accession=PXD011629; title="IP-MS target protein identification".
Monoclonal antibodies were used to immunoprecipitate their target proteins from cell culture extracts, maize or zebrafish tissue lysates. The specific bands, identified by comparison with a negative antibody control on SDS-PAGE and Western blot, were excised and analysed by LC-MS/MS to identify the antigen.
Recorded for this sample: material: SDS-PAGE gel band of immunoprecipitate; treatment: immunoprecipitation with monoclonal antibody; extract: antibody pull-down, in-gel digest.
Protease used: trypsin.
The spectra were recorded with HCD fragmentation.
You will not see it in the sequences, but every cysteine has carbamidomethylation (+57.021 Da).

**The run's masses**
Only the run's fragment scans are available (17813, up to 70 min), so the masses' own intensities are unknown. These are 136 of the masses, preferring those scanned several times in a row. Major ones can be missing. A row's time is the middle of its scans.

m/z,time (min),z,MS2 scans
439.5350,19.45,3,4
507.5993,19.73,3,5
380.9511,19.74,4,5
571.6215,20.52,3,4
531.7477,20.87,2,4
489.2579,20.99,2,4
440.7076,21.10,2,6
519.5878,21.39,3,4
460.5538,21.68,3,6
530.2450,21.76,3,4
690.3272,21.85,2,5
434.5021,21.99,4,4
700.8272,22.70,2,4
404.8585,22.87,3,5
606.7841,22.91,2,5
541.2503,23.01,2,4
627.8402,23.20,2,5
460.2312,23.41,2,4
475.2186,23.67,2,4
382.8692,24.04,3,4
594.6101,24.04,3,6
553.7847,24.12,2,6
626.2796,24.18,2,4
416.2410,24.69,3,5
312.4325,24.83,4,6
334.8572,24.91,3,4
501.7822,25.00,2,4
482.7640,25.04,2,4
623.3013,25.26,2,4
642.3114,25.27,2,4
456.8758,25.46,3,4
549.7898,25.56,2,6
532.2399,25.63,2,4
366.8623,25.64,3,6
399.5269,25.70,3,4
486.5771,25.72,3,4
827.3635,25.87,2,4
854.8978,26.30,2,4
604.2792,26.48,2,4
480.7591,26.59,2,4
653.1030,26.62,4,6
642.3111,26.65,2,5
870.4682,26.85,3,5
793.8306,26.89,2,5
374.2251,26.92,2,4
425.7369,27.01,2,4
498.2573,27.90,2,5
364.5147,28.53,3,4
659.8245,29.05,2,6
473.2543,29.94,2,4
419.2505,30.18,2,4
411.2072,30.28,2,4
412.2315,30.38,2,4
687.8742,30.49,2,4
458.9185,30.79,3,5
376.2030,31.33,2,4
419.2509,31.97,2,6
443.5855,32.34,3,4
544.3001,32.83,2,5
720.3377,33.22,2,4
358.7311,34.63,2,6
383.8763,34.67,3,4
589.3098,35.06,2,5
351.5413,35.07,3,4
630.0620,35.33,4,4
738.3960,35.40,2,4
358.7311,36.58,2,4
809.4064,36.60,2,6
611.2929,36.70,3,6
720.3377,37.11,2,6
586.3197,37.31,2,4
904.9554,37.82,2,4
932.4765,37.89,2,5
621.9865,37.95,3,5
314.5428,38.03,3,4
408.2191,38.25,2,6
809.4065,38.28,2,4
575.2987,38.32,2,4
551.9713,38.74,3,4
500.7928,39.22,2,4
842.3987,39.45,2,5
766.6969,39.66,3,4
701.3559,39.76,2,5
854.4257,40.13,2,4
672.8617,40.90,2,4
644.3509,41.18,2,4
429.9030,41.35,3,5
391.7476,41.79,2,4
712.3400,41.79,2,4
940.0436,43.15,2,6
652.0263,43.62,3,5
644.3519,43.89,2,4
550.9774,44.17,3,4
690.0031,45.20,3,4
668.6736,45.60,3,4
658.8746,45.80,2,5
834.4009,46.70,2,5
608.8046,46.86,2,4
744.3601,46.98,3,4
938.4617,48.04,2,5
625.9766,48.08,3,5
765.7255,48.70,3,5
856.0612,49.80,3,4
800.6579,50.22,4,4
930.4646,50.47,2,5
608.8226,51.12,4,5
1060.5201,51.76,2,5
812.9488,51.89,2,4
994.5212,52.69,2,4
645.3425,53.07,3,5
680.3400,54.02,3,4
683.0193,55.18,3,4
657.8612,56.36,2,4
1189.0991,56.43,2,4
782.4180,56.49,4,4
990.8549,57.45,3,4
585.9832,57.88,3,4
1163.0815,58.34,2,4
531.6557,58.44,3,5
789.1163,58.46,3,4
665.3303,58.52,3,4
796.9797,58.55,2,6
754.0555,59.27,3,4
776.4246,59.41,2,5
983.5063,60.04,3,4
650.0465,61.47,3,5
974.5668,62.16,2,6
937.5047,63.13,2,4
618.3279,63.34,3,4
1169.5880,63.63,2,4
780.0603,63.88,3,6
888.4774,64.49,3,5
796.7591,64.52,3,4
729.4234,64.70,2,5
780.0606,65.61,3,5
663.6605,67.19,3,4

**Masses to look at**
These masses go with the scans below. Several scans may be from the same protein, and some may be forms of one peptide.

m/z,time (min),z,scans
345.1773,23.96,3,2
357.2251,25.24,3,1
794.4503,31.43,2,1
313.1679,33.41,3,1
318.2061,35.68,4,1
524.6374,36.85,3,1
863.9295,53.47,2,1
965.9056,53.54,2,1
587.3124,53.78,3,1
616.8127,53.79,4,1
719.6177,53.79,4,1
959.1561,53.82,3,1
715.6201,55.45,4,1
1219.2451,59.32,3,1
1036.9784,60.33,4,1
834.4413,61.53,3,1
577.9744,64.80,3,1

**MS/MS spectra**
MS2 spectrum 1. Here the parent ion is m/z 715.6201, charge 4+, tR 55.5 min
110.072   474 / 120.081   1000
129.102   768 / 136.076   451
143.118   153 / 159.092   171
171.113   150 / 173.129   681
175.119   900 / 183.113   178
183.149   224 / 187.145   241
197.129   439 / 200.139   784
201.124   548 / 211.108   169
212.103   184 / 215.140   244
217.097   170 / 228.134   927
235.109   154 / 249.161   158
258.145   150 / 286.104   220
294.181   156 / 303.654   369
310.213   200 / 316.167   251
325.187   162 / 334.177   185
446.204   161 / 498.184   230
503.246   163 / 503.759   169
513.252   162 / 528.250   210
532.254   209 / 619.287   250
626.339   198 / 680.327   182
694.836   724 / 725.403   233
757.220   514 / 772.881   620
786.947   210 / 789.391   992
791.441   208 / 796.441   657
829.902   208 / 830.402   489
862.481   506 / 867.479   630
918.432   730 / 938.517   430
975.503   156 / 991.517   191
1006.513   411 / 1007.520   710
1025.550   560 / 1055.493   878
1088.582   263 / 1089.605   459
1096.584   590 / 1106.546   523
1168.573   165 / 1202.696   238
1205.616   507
Peaks accounted for: 175.12 (y1); 532.25 (y4); 619.29 (y5); 789.39 (y7); 918.43 (y8); 1055.49 (y9); 528.25 (y9^2+); 1168.57 (y10); 694.84 (y12^2+); 772.88 (y14^2+); 829.90 (y15^2+); 201.12 (b2); 975.50 (b9); 1088.58 (b10); 183.11 (b2-H2O); 173.13 (a2); 258.15 (int GLS); 334.18 (int GYL); 110.07 (H immonium); 136.08 (Y immonium)
Peptide call: LSDSTLKETLLNGVGYLHEGLSPMER - 99%
From: U5 small nuclear ribonucleoprotein 200 kDa helicase (SNRNP200, O75643, Homo sapiens)

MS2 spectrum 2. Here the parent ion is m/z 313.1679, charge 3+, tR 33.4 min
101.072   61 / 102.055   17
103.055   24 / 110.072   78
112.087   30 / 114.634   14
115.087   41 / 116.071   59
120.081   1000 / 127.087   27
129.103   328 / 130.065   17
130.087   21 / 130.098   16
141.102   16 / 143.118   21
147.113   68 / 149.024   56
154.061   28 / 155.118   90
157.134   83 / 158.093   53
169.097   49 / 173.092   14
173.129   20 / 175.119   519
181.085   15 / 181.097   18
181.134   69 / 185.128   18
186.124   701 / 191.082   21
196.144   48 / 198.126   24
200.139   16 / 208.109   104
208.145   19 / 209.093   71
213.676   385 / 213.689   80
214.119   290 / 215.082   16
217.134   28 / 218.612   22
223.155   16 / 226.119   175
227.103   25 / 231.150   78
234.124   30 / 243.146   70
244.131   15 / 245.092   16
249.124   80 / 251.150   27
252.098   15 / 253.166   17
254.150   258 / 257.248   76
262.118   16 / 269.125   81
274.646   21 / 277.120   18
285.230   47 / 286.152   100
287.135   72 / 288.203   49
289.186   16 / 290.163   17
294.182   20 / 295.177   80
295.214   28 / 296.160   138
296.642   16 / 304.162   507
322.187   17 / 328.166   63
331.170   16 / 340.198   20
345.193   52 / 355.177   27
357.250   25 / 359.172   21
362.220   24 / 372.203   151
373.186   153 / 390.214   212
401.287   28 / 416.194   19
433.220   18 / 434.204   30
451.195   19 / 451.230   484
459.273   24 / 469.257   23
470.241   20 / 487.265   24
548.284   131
Peaks accounted for: 175.12 (y1); 304.16 (y2); 451.23 (y3); 226.12 (y3^2+); 548.28 (y4); 274.65 (y4^2+); 243.15 (b2); 390.21 (b3); 487.27 (b4); 158.09 (y1-NH3); 286.15 (y2-H2O); 287.14 (y2-NH3); 433.22 (y3-H2O); 434.20 (y3-NH3); 372.20 (b3-H2O); 373.19 (b3-NH3); 469.26 (b4-H2O); 470.24 (b4-NH3); 362.22 (a3); 459.27 (a4); 234.12 (int NF-CO); 249.12 (int FE-CO); 262.12 (int NF); 277.12 (int FE); 359.17 (int NFP); 102.06 (E immonium); 112.09 (R-NH3 immonium); 120.08 (F immonium)
Peptide call: KNFPFER - 99%
From: U5 small nuclear ribonucleoprotein 200 kDa helicase (SNRNP200, O75643, Homo sapiens)

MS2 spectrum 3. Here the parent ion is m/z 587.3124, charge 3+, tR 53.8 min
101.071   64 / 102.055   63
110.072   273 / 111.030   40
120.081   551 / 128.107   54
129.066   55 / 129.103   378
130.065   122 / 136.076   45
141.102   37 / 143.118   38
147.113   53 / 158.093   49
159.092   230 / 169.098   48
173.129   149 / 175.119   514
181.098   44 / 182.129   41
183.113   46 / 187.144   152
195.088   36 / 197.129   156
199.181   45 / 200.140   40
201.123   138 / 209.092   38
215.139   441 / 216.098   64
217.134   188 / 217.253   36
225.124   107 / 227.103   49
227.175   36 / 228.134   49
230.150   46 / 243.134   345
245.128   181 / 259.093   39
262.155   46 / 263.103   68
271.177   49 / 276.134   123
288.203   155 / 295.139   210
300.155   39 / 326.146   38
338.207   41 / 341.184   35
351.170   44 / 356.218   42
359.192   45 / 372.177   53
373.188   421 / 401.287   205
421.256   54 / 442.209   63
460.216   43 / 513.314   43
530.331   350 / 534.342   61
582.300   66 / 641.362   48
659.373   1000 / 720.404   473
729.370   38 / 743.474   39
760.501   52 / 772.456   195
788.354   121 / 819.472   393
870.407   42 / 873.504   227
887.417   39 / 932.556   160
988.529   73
Peaks accounted for: 175.12 (y1); 288.20 (y2); 401.29 (y3); 530.33 (y4); 659.37 (y5); 772.46 (y6); 873.50 (y7); 988.53 (y8); 201.12 (b2); 887.42 (b7); 158.09 (y1-NH3); 271.18 (y2-NH3); 641.36 (y5-H2O); 183.11 (b2-H2O); 173.13 (a2); 338.21 (int ELI-H2O); 341.18 (int TKE-H2O); 356.22 (int ELI); 359.19 (int TKE); 372.18 (int IEE); 101.07 (Q immonium); 102.06 (E immonium); 159.09 (W immonium)
Peptide call: VTKEQWDTIEELIR - 99%
From: 2,4-dienoyl-CoA reductase [(3E)-enoyl-CoA-producing], mitochondrial (DECR1, Q16698, Homo sapiens)

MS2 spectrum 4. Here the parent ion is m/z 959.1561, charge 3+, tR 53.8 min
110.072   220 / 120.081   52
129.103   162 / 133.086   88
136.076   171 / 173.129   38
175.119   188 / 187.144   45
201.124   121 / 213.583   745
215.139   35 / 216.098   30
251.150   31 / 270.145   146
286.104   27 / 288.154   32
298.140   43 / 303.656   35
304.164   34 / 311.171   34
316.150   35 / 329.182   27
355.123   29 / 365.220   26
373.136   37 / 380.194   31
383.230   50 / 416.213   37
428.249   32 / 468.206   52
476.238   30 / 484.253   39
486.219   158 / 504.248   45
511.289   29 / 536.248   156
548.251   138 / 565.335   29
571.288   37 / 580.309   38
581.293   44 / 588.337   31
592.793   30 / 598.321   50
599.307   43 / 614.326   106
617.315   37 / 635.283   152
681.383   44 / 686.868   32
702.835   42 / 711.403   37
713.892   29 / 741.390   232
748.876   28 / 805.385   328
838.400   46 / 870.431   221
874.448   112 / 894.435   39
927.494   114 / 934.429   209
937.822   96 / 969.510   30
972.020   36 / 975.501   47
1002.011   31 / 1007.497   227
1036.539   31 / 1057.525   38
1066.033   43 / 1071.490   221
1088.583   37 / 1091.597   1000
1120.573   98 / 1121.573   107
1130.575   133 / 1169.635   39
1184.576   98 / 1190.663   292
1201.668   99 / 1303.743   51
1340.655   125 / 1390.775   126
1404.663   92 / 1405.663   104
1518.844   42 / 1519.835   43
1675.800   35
Relative to scan 1, this peptide measures about 16.00 Da heavier. Recurring here: that scan's b2, b9, b10 and y1. Shifted by that mass: scan 1's y4 to 548.25, y5 to 635.28, y7 to 805.39, y8 to 934.43, y9 to 1071.49.
Peaks accounted for: 175.12 (y1); 304.16 (y2); 548.25 (y4); 635.28 (y5); 805.39 (y7); 934.43 (y8); 1071.49 (y9); 536.25 (y9^2+); 1184.58 (y10); 592.79 (y10^2+); 1404.66 (y12); 702.84 (y12^2+); 894.44 (y16^2+); 1066.03 (y19^2+); 201.12 (b2); 316.15 (b3); 617.32 (b6); 874.45 (b8); 975.50 (b9); 1088.58 (b10); 1201.67 (b11); 686.87 (b13^2+); 484.25 (y4-CH4SO); 571.29 (y5-CH4SO); 741.39 (y7-CH4SO); 870.43 (y8-CH4SO); 1007.50 (y9-CH4SO); 504.25 (y9-CH4SO^2+); 1120.57 (y10-CH4SO); 1340.66 (y12-CH4SO); 1057.53 (y19-NH3^2+); 1121.57 (y20-NH3^2+); 298.14 (b3-H2O); 486.22 (b5-H2O); 599.31 (b6-H2O); 173.13 (a2); 288.15 (a3); 937.82 (prec-CH4SO^3+); 380.19 (int LHE); 110.07 (H immonium); 136.08 (Y immonium); 1405.66 (y12 M+1)
Peptide call: LSDSTLKETLLNGVGYLHEGLSPM[Oxidation]ER - 99%
From: U5 small nuclear ribonucleoprotein 200 kDa helicase (SNRNP200, O75643, Homo sapiens)

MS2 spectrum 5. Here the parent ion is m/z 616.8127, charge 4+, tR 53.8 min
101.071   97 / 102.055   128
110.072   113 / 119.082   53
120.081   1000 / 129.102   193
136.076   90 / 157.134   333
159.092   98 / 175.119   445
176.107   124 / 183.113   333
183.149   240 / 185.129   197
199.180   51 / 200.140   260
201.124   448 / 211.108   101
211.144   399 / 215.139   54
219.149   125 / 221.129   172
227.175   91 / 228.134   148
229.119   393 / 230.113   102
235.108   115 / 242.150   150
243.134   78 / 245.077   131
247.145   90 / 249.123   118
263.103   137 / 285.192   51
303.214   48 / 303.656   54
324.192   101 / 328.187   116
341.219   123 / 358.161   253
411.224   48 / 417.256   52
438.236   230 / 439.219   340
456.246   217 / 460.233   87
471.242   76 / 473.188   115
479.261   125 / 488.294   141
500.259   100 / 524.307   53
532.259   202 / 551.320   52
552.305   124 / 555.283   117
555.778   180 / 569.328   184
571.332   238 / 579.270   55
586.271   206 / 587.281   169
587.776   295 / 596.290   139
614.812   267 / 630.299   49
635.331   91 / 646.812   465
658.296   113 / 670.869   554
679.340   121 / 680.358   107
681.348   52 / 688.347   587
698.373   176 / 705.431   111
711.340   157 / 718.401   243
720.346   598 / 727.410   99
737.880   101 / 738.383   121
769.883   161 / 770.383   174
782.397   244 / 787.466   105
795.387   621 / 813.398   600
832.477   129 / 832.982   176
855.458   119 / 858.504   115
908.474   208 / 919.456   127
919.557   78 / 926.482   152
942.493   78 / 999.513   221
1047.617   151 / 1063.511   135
Peaks accounted for: 175.12 (y1); 303.21 (y2); 417.26 (y3); 488.29 (y4); 635.33 (y5); 782.40 (y6); 919.46 (y7); 460.23 (y7^2+); 1063.51 (y9); 532.26 (y9^2+); 596.29 (y10^2+); 646.81 (y11^2+); 720.35 (y12^2+); 769.88 (y13^2+); 228.13 (b2); 341.22 (b3); 456.25 (b4); 569.33 (b5); 698.37 (b6); 813.40 (b7); 926.48 (b8); 571.33 (y5-CH4SO); 718.40 (y6-CH4SO); 855.46 (y7-CH4SO); 942.49 (y8-CH4SO); 999.51 (y9-CH4SO); 500.26 (y9-CH4SO^2+); 587.28 (y10-H2O^2+); 587.78 (y10-NH3^2+); 614.81 (y11-CH4SO^2+); 688.35 (y12-CH4SO^2+); 711.34 (y12-H2O^2+); 737.88 (y13-CH4SO^2+); 211.11 (b2-NH3); 324.19 (b3-NH3); 438.24 (b4-H2O); 439.22 (b4-NH3); 551.32 (b5-H2O); 552.31 (b5-NH3); 680.36 (b6-H2O); 681.35 (b6-NH3); 795.39 (b7-H2O); 908.47 (b8-H2O); 101.07 (a1); 200.14 (a2); 201.12 (int LD-CO); 215.14 (int LE-CO); 219.15 (int VF-CO); 221.13 (int FT-CO); 229.12 (int LD); 230.11 (int TQ); 243.13 (int LE); 245.08 (int ED); 247.15 (int VF); 249.12 (int FT); 328.19 (int VLD); 358.16 (int DLE); 471.24 (int LDLE); 473.19 (int DLED); 102.06 (E immonium); 110.07 (H immonium); 120.08 (F immonium); 738.38 (y13-CH4SO^2+ M+1); 770.38 (y13^2+ M+1)
Peptide call: QVLDLEDLVFTQGSHFM[Oxidation]ANKR - 99%
From: U5 small nuclear ribonucleoprotein 200 kDa helicase (SNRNP200, O75643, Homo sapiens)

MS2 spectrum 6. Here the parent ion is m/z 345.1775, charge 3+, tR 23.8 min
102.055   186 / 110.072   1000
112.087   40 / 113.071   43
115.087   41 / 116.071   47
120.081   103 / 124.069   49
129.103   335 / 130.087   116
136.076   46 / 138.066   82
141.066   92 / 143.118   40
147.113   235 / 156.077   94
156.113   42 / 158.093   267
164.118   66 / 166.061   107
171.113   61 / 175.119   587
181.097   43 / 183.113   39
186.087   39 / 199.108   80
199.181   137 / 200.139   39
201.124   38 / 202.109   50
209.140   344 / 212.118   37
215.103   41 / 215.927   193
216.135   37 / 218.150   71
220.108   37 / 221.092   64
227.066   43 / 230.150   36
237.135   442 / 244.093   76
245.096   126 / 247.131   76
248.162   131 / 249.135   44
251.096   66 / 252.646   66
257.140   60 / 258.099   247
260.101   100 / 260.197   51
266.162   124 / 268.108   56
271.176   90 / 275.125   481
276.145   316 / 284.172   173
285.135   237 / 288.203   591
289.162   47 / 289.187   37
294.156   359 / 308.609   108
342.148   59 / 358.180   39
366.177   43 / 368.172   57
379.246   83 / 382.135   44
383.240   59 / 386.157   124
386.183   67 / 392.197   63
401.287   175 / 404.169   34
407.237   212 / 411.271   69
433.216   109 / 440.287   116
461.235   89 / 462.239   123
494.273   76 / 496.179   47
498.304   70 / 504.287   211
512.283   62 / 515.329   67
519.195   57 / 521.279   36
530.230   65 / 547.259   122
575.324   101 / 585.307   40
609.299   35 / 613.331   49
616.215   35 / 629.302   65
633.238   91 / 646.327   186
Peaks accounted for: 175.12 (y1); 288.20 (y2); 401.29 (y3); 515.33 (y4); 275.13 (b2); 138.07 (b2^2+); 404.17 (b3); 519.20 (b4); 260.10 (b4^2+); 633.24 (b5); 158.09 (y1-NH3); 271.18 (y2-NH3); 498.30 (y4-NH3); 613.33 (y5-NH3); 386.16 (b3-H2O); 251.10 (b4-H2O^2+); 616.22 (b5-NH3); 308.61 (b5-NH3^2+); 247.13 (a2); 382.14 (int HED); 496.18 (int HEDN); 102.06 (E immonium); 110.07 (H immonium); 112.09 (R-NH3 immonium)
Peptide call: HHEDNLLR - 99%
From: U5 small nuclear ribonucleoprotein 200 kDa helicase (SNRNP200, O75643, Homo sapiens)

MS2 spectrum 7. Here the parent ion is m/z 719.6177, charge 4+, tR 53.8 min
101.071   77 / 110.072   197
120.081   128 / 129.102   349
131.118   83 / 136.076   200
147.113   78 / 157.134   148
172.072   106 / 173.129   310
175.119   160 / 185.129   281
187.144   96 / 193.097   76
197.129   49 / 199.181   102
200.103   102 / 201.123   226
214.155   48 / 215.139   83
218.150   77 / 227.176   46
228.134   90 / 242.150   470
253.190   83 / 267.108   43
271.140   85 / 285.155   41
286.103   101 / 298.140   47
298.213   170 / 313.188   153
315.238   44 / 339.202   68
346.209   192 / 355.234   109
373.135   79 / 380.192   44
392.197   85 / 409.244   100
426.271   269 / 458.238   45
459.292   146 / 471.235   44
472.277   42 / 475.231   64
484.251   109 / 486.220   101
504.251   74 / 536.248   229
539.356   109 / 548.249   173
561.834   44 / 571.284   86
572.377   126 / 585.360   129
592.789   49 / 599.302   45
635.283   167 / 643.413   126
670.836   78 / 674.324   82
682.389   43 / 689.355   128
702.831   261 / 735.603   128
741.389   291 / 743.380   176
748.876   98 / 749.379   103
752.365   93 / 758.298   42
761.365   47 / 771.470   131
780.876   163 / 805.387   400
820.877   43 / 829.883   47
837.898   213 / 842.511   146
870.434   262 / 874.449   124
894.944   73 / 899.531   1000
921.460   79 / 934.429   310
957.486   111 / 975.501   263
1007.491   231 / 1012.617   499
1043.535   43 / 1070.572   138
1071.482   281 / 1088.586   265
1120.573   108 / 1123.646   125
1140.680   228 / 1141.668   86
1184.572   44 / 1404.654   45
Same neutral mass as scan 4, in a different charge state and at about the same time. Shared peaks include scan 4's y7, y8, y9, y9^2+, y10, y10^2+, y12 and y12^2+.
Peaks accounted for: 175.12 (y1); 548.25 (y4); 635.28 (y5); 805.39 (y7); 934.43 (y8); 1071.48 (y9); 536.25 (y9^2+); 1184.57 (y10); 592.79 (y10^2+); 674.32 (y11^2+); 1404.65 (y12); 702.83 (y12^2+); 752.37 (y13^2+); 780.88 (y14^2+); 837.90 (y15^2+); 921.46 (y25^3+); 201.12 (b2); 874.45 (b8); 975.50 (b9); 1088.59 (b10); 484.25 (y4-CH4SO); 571.28 (y5-CH4SO); 741.39 (y7-CH4SO); 870.43 (y8-CH4SO); 1007.49 (y9-CH4SO); 504.25 (y9-CH4SO^2+); 1120.57 (y10-CH4SO); 670.84 (y12-CH4SO^2+); 748.88 (y14-CH4SO^2+); 298.14 (b3-H2O); 486.22 (b5-H2O); 599.30 (b6-H2O); 957.49 (b9-H2O); 1070.57 (b10-H2O); 173.13 (a2); 271.14 (int NGV); 285.16 (int LNG); 380.19 (int LHE); 471.24 (int GYLH); 472.28 (int TLKE); 110.07 (H immonium); 136.08 (Y immonium); 749.38 (y14-CH4SO^2+ M+1)
Peptide call: LSDSTLKETLLNGVGYLHEGLSPM[Oxidation]ER - 99%
From: U5 small nuclear ribonucleoprotein 200 kDa helicase (SNRNP200, O75643, Homo sapiens)

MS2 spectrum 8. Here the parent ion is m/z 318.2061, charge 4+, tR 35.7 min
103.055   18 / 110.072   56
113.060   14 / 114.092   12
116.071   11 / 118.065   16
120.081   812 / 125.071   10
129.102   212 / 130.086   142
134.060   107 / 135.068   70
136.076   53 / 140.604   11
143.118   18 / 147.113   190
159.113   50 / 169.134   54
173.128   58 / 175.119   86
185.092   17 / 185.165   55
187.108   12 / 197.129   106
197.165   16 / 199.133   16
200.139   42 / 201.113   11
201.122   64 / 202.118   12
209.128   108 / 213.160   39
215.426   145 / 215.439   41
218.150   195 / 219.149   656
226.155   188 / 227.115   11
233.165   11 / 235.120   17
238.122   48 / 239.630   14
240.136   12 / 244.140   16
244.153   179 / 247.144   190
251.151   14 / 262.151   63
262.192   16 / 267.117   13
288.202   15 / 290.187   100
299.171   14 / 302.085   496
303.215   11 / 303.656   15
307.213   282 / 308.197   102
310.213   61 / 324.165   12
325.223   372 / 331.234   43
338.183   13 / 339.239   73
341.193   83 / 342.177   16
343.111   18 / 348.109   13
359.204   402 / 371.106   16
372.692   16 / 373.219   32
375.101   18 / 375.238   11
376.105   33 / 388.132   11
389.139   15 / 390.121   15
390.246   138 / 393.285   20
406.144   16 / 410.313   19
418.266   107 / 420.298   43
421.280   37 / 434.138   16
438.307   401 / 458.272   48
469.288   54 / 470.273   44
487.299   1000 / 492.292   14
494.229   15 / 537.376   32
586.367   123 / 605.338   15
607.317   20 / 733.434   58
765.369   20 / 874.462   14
Peaks accounted for: 147.11 (y1); 303.22 (y2); 390.25 (y3); 487.30 (y4); 244.15 (y4^2+); 586.37 (y5); 733.43 (y6); 226.16 (b2); 325.22 (b3); 438.31 (b4); 537.38 (b5); 375.24 (b10^3+); 129.10 (y1-H2O); 130.09 (y1-NH3); 373.22 (y3-NH3); 469.29 (y4-H2O); 470.27 (y4-NH3); 209.13 (b2-NH3); 307.21 (b3-H2O); 308.20 (b3-NH3); 420.30 (b4-H2O); 421.28 (b4-NH3); 410.31 (a4); 169.13 (int PV-CO); 185.09 (int PS); 185.17 (int VI-CO); 197.13 (int PV); 213.16 (int VI); 219.15 (int VF-CO); 244.14 (int SR); 247.14 (int VF); 310.21 (int PVI); 341.19 (int PSR); 120.08 (F immonium)
Peptide call: KPVIVFVPSRK - 99%
From: U5 small nuclear ribonucleoprotein 200 kDa helicase (SNRNP200, O75643, Homo sapiens)

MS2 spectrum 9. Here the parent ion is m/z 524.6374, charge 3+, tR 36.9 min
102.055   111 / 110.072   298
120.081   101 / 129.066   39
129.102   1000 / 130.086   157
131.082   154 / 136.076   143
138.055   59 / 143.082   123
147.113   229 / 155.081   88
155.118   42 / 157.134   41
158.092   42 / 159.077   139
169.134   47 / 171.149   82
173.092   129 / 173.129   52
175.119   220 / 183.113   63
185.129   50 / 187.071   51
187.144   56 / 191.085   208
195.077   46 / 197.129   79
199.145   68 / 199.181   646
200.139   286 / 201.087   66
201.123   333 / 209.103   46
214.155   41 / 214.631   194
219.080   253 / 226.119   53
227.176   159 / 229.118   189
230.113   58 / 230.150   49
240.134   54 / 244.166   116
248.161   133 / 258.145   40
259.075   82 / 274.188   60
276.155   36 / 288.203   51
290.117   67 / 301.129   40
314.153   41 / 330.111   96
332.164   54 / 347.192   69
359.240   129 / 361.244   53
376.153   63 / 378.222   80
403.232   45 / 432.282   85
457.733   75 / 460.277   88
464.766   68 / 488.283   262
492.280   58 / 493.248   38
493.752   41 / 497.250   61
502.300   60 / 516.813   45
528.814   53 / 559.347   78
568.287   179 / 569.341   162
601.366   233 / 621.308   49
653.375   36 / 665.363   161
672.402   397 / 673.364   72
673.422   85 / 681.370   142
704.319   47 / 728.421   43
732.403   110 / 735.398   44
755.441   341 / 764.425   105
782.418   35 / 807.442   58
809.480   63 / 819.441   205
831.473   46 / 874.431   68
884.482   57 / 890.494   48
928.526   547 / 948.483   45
Peaks accounted for: 147.11 (y1); 248.16 (y2); 361.24 (y3); 432.28 (y4); 569.34 (y5); 732.40 (y6); 831.47 (y7); 928.53 (y8); 464.77 (y8^2+); 528.81 (y9^2+); 673.36 (y12^2+); 227.18 (b2); 129.10 (y1-H2O); 130.09 (y1-NH3); 230.15 (y2-H2O); 199.18 (a2); 290.12 (int SMA); 314.15 (int LSM-H2O); 332.16 (int LSM); 488.28 (int KPVY); 497.25 (int PVYH); 568.29 (int PVYHA); 681.37 (int PVYHAI); 110.07 (H immonium); 136.08 (Y immonium)
Peptide call: LLSMAKPVYHAITK - 99%
From: U5 small nuclear ribonucleoprotein 200 kDa helicase (SNRNP200, O75643, Homo sapiens)
Likely also present: SAAM[Oxidation]LVLAEK [z=2] - 159.08 (b2); 230.11 (b3); 276.16 (y2); 347.19 (y3); 460.28 (y4); 559.35 (y5)

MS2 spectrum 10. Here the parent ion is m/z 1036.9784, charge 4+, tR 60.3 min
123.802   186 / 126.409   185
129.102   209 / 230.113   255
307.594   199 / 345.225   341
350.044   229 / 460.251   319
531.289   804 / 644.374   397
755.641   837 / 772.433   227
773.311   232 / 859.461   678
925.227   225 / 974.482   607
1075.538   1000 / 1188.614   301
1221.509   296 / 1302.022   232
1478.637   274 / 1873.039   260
Peaks accounted for: 345.23 (y3); 460.25 (y4); 531.29 (y5); 644.37 (y6); 772.43 (y7); 859.46 (y8); 974.48 (y9); 1075.54 (y10); 1188.61 (y11); 1302.02 (b22^2+); 773.31 (b7-NH3); 1221.51 (b11-NH3)
Peptide call: CTDKGVESVFDIM[Oxidation]EMEDEERN[Deamidated]ALLQLTDSQIADVAR - 80%
From: U5 small nuclear ribonucleoprotein 200 kDa helicase (SNRNP200, O75643, Homo sapiens), if the peptide is right

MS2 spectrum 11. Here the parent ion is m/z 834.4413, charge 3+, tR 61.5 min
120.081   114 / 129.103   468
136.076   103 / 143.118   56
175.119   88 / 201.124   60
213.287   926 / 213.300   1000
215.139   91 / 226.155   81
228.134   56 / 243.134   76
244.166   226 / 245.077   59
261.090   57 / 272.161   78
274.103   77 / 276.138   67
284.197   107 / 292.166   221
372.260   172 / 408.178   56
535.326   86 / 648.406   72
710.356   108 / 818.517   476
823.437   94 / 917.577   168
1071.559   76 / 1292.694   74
Peaks accounted for: 244.17 (y2); 372.26 (y3); 535.33 (y4); 648.41 (y5); 818.52 (y7); 917.58 (y8); 1292.69 (y11); 276.14 (b2); 710.36 (b6); 823.44 (b7); 129.10 (y1-H2O); 226.16 (y2-H2O); 274.10 (int SEG); 284.20 (int GII); 136.08 (Y immonium)
Peptide call: M[Oxidation]KGYTLLSEGIDEMVGIIYKPK - 90%
From: U5 small nuclear ribonucleoprotein 200 kDa helicase (SNRNP200, O75643, Homo sapiens)

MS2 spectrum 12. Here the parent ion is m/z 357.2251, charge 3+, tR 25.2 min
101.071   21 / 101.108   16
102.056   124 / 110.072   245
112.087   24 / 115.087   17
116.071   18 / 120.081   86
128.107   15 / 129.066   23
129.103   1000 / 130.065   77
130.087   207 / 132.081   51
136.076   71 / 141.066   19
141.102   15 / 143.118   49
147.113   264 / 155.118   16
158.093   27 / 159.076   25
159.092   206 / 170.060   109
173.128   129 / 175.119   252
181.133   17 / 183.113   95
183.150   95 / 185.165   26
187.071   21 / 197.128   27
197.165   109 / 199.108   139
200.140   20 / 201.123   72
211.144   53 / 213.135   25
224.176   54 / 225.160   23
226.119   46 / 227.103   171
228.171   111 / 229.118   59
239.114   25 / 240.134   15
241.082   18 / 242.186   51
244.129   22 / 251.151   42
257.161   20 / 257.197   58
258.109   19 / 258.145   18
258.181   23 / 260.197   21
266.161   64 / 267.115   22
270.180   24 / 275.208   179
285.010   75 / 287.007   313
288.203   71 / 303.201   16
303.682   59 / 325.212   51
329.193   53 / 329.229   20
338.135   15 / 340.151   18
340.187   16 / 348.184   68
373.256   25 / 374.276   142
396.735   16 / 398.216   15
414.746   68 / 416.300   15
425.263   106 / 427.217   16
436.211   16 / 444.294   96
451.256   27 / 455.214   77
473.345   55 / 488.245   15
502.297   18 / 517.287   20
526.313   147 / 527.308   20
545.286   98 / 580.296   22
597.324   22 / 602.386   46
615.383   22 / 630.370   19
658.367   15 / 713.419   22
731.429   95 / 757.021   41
Peaks accounted for: 147.11 (y1); 275.21 (y2); 374.28 (y3); 473.35 (y4); 602.39 (y5); 731.43 (y6); 414.75 (y7^2+); 242.19 (b2); 597.32 (b5); 129.10 (y1-H2O); 130.09 (y1-NH3); 257.20 (y2-H2O); 258.18 (y2-NH3); 713.42 (y6-H2O); 224.18 (b2-H2O); 225.16 (b2-NH3); 451.26 (b4-NH3); 580.30 (b5-NH3); 340.19 (b6-NH3^2+); 101.11 (a1); 102.06 (E immonium)
Peptide call: KLPEEVVKK - 99%
From: U5 small nuclear ribonucleoprotein 200 kDa helicase (SNRNP200, O75643, Homo sapiens)

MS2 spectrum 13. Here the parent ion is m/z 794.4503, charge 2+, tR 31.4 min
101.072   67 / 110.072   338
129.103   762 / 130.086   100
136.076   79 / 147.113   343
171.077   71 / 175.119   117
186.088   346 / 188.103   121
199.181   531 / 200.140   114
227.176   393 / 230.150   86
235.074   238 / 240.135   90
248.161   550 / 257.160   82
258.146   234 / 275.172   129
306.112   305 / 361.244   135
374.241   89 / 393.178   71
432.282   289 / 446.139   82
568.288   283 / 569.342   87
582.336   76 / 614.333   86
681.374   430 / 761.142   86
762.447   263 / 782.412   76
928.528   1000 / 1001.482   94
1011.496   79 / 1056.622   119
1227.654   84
Against scan 9, this peptide measures about 16.00 Da heavier. Recurring here: scan 9's b2, y1, y2, y3, y4, y5 and y8. Moved by the same mass, divided by the ion's charge: scan 9's y12^2+ to 681.37.
Peaks accounted for: 147.11 (y1); 248.16 (y2); 361.24 (y3); 432.28 (y4); 569.34 (y5); 928.53 (y8); 1056.62 (y9); 681.37 (y12^2+); 227.18 (b2); 1227.65 (b11); 614.33 (b11^2+); 129.10 (y1-H2O); 130.09 (y1-NH3); 230.15 (y2-H2O); 199.18 (a2); 762.45 (prec-CH4SO^2+); 200.14 (int AK); 235.07 (int SM[Oxidation]); 306.11 (int SM[Oxidation]A); 568.29 (int PVYHA); 110.07 (H immonium); 136.08 (Y immonium)
Peptide call: LLSM[Oxidation]AKPVYHAITK - 99%
From: U5 small nuclear ribonucleoprotein 200 kDa helicase (SNRNP200, O75643, Homo sapiens)

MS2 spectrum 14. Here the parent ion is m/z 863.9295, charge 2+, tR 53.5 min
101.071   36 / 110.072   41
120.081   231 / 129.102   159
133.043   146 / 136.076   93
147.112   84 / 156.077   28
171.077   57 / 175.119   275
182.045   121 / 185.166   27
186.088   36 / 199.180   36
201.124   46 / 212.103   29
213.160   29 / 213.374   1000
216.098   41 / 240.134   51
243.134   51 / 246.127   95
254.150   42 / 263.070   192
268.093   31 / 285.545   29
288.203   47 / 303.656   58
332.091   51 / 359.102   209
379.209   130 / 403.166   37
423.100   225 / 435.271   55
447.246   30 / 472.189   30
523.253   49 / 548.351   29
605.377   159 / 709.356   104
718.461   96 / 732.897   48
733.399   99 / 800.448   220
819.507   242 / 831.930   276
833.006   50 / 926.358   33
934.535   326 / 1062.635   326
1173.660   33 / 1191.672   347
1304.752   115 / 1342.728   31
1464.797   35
Peaks accounted for: 175.12 (y1); 288.20 (y2); 435.27 (y3); 548.35 (y4); 605.38 (y5); 718.46 (y6); 819.51 (y7); 934.54 (y8); 1062.64 (y9); 1191.67 (y10); 1304.75 (y11); 1464.80 (y12); 732.90 (y12^2+); 263.07 (b2); 423.10 (b3); 1173.66 (y10-H2O); 359.10 (b3-CH4SO); 472.19 (b4-CH4SO); 831.93 (prec-CH4SO^2+); 243.13 (int LE); 403.17 (int CLE); 120.08 (F immonium); 133.04 (C(cam) immonium)
Peptide call: DM[Oxidation]CLEKDTLGLFLR - 99%
From: U5 small nuclear ribonucleoprotein 200 kDa helicase (SNRNP200, O75643, Homo sapiens)

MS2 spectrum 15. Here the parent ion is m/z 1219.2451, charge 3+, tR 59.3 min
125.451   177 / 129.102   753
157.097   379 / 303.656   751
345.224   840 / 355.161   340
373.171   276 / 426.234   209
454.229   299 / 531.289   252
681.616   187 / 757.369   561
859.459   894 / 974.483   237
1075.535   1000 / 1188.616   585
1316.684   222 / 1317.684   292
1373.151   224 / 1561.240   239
Peaks accounted for: 345.22 (y3); 531.29 (y5); 859.46 (y8); 974.48 (y9); 1075.54 (y10); 1188.62 (y11); 1316.68 (y12); 157.10 (b2); 373.17 (b4); 355.16 (b4-H2O); 454.23 (b5-H2O); 129.10 (a2); 1317.68 (y12 M+1)
Peptide call: GVESVFDIM[Oxidation]EM[Oxidation]EDEERNALLQLTDSQIADVAR - 90%
From: U5 small nuclear ribonucleoprotein 200 kDa helicase (SNRNP200, O75643, Homo sapiens)

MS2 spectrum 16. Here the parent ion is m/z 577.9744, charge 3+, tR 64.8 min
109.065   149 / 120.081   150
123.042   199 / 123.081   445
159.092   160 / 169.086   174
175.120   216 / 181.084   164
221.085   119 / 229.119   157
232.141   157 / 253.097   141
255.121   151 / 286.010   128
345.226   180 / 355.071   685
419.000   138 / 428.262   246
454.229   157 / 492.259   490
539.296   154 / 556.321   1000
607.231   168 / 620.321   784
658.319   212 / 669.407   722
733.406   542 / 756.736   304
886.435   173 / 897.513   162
Peaks accounted for: 175.12 (y1); 232.14 (y2); 345.23 (y3); 492.26 (y4); 620.32 (y5); 733.41 (y6); 658.32 (b6); 886.44 (b8); 428.26 (y4-CH4SO); 556.32 (y5-CH4SO); 669.41 (y6-CH4SO); 897.51 (y8-CH4SO); 159.09 (W immonium)
Peptide call: WTELGALDILQM[Oxidation]LGR - 99%
From: U5 small nuclear ribonucleoprotein 200 kDa helicase (SNRNP200, O75643, Homo sapiens)

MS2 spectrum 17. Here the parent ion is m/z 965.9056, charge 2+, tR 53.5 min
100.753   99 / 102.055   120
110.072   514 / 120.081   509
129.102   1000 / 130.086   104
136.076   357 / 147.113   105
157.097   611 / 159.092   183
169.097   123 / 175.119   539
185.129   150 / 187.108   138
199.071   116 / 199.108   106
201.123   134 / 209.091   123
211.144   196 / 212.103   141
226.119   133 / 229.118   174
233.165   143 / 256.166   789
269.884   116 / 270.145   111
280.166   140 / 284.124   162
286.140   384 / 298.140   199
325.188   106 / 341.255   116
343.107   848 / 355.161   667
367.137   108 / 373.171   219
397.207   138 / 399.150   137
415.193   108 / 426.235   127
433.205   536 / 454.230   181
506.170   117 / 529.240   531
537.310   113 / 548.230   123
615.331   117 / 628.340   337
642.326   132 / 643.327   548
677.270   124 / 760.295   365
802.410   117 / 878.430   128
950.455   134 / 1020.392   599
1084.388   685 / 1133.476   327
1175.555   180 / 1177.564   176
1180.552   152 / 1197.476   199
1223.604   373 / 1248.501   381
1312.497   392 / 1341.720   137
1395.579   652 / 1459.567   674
Peaks accounted for: 175.12 (y1); 433.21 (y3); 548.23 (y4); 677.27 (y5); 1084.39 (y8); 1197.48 (y9); 1312.50 (y10); 1459.57 (y11); 157.10 (b2); 286.14 (b3); 373.17 (b4); 415.19 (y3-H2O); 1020.39 (y8-CH4SO); 1133.48 (y9-CH4SO); 1248.50 (y10-CH4SO); 1395.58 (y11-CH4SO); 355.16 (b4-H2O); 454.23 (b5-H2O); 129.10 (a2); 102.06 (E immonium); 120.08 (F immonium)
Peptide call: GVESVFDIM[Oxidation]EMEDEER - 55% or GVESVFDIMEM[Oxidation]EDEER - 45%
From: U5 small nuclear ribonucleoprotein 200 kDa helicase (SNRNP200, O75643, Homo sapiens)

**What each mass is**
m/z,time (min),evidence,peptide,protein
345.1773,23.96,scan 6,HHEDNLLR,SNRNP200
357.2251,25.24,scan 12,KLPEEVVKK,SNRNP200
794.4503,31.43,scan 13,LLSM[Oxidation]AKPVYHAITK,SNRNP200
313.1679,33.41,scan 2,KNFPFER,SNRNP200
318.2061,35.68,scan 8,KPVIVFVPSRK,SNRNP200
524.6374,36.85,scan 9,LLSMAKPVYHAITK,SNRNP200
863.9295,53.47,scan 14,DM[Oxidation]CLEKDTLGLFLR,SNRNP200
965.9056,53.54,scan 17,GVESVFDIM[Oxidation]EMEDEER (site uncertain),SNRNP200
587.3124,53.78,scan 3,VTKEQWDTIEELIR,DECR1
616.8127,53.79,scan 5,QVLDLEDLVFTQGSHFM[Oxidation]ANKR,SNRNP200
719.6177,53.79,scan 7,LSDSTLKETLLNGVGYLHEGLSPM[Oxidation]ER,SNRNP200
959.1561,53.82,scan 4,LSDSTLKETLLNGVGYLHEGLSPM[Oxidation]ER,SNRNP200
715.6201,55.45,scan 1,LSDSTLKETLLNGVGYLHEGLSPMER,SNRNP200
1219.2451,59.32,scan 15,GVESVFDIM[Oxidation]EM[Oxidation]EDEERNALLQLTDSQIADVAR,SNRNP200
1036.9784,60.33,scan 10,CTDKGVESVFDIM[Oxidation]EMEDEERN[Deamidated]ALLQLTDSQIADVAR (uncertain),"SNRNP200, if the peptide is right"
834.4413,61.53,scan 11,M[Oxidation]KGYTLLSEGIDEMVGIIYKPK,SNRNP200
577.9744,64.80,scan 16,WTELGALDILQM[Oxidation]LGR,SNRNP200

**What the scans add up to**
- Scans 1, 2, 4, 5, 6, 7, 8, 9, 11, 12, 13, 14, 15, 16 and 17: 12 peptides of U5 small nuclear ribonucleoprotein 200 kDa helicase (SNRNP200, O75643, Homo sapiens). These scans cover residues 84-105, 407-427, 740-753, 841-855, 1134-1142, 1146-1152, 1539-1552, 1557-1567, 1604-1629, 1862-1869 and 1978-2009 of its 2136 residues. Scan 10 may belong here too.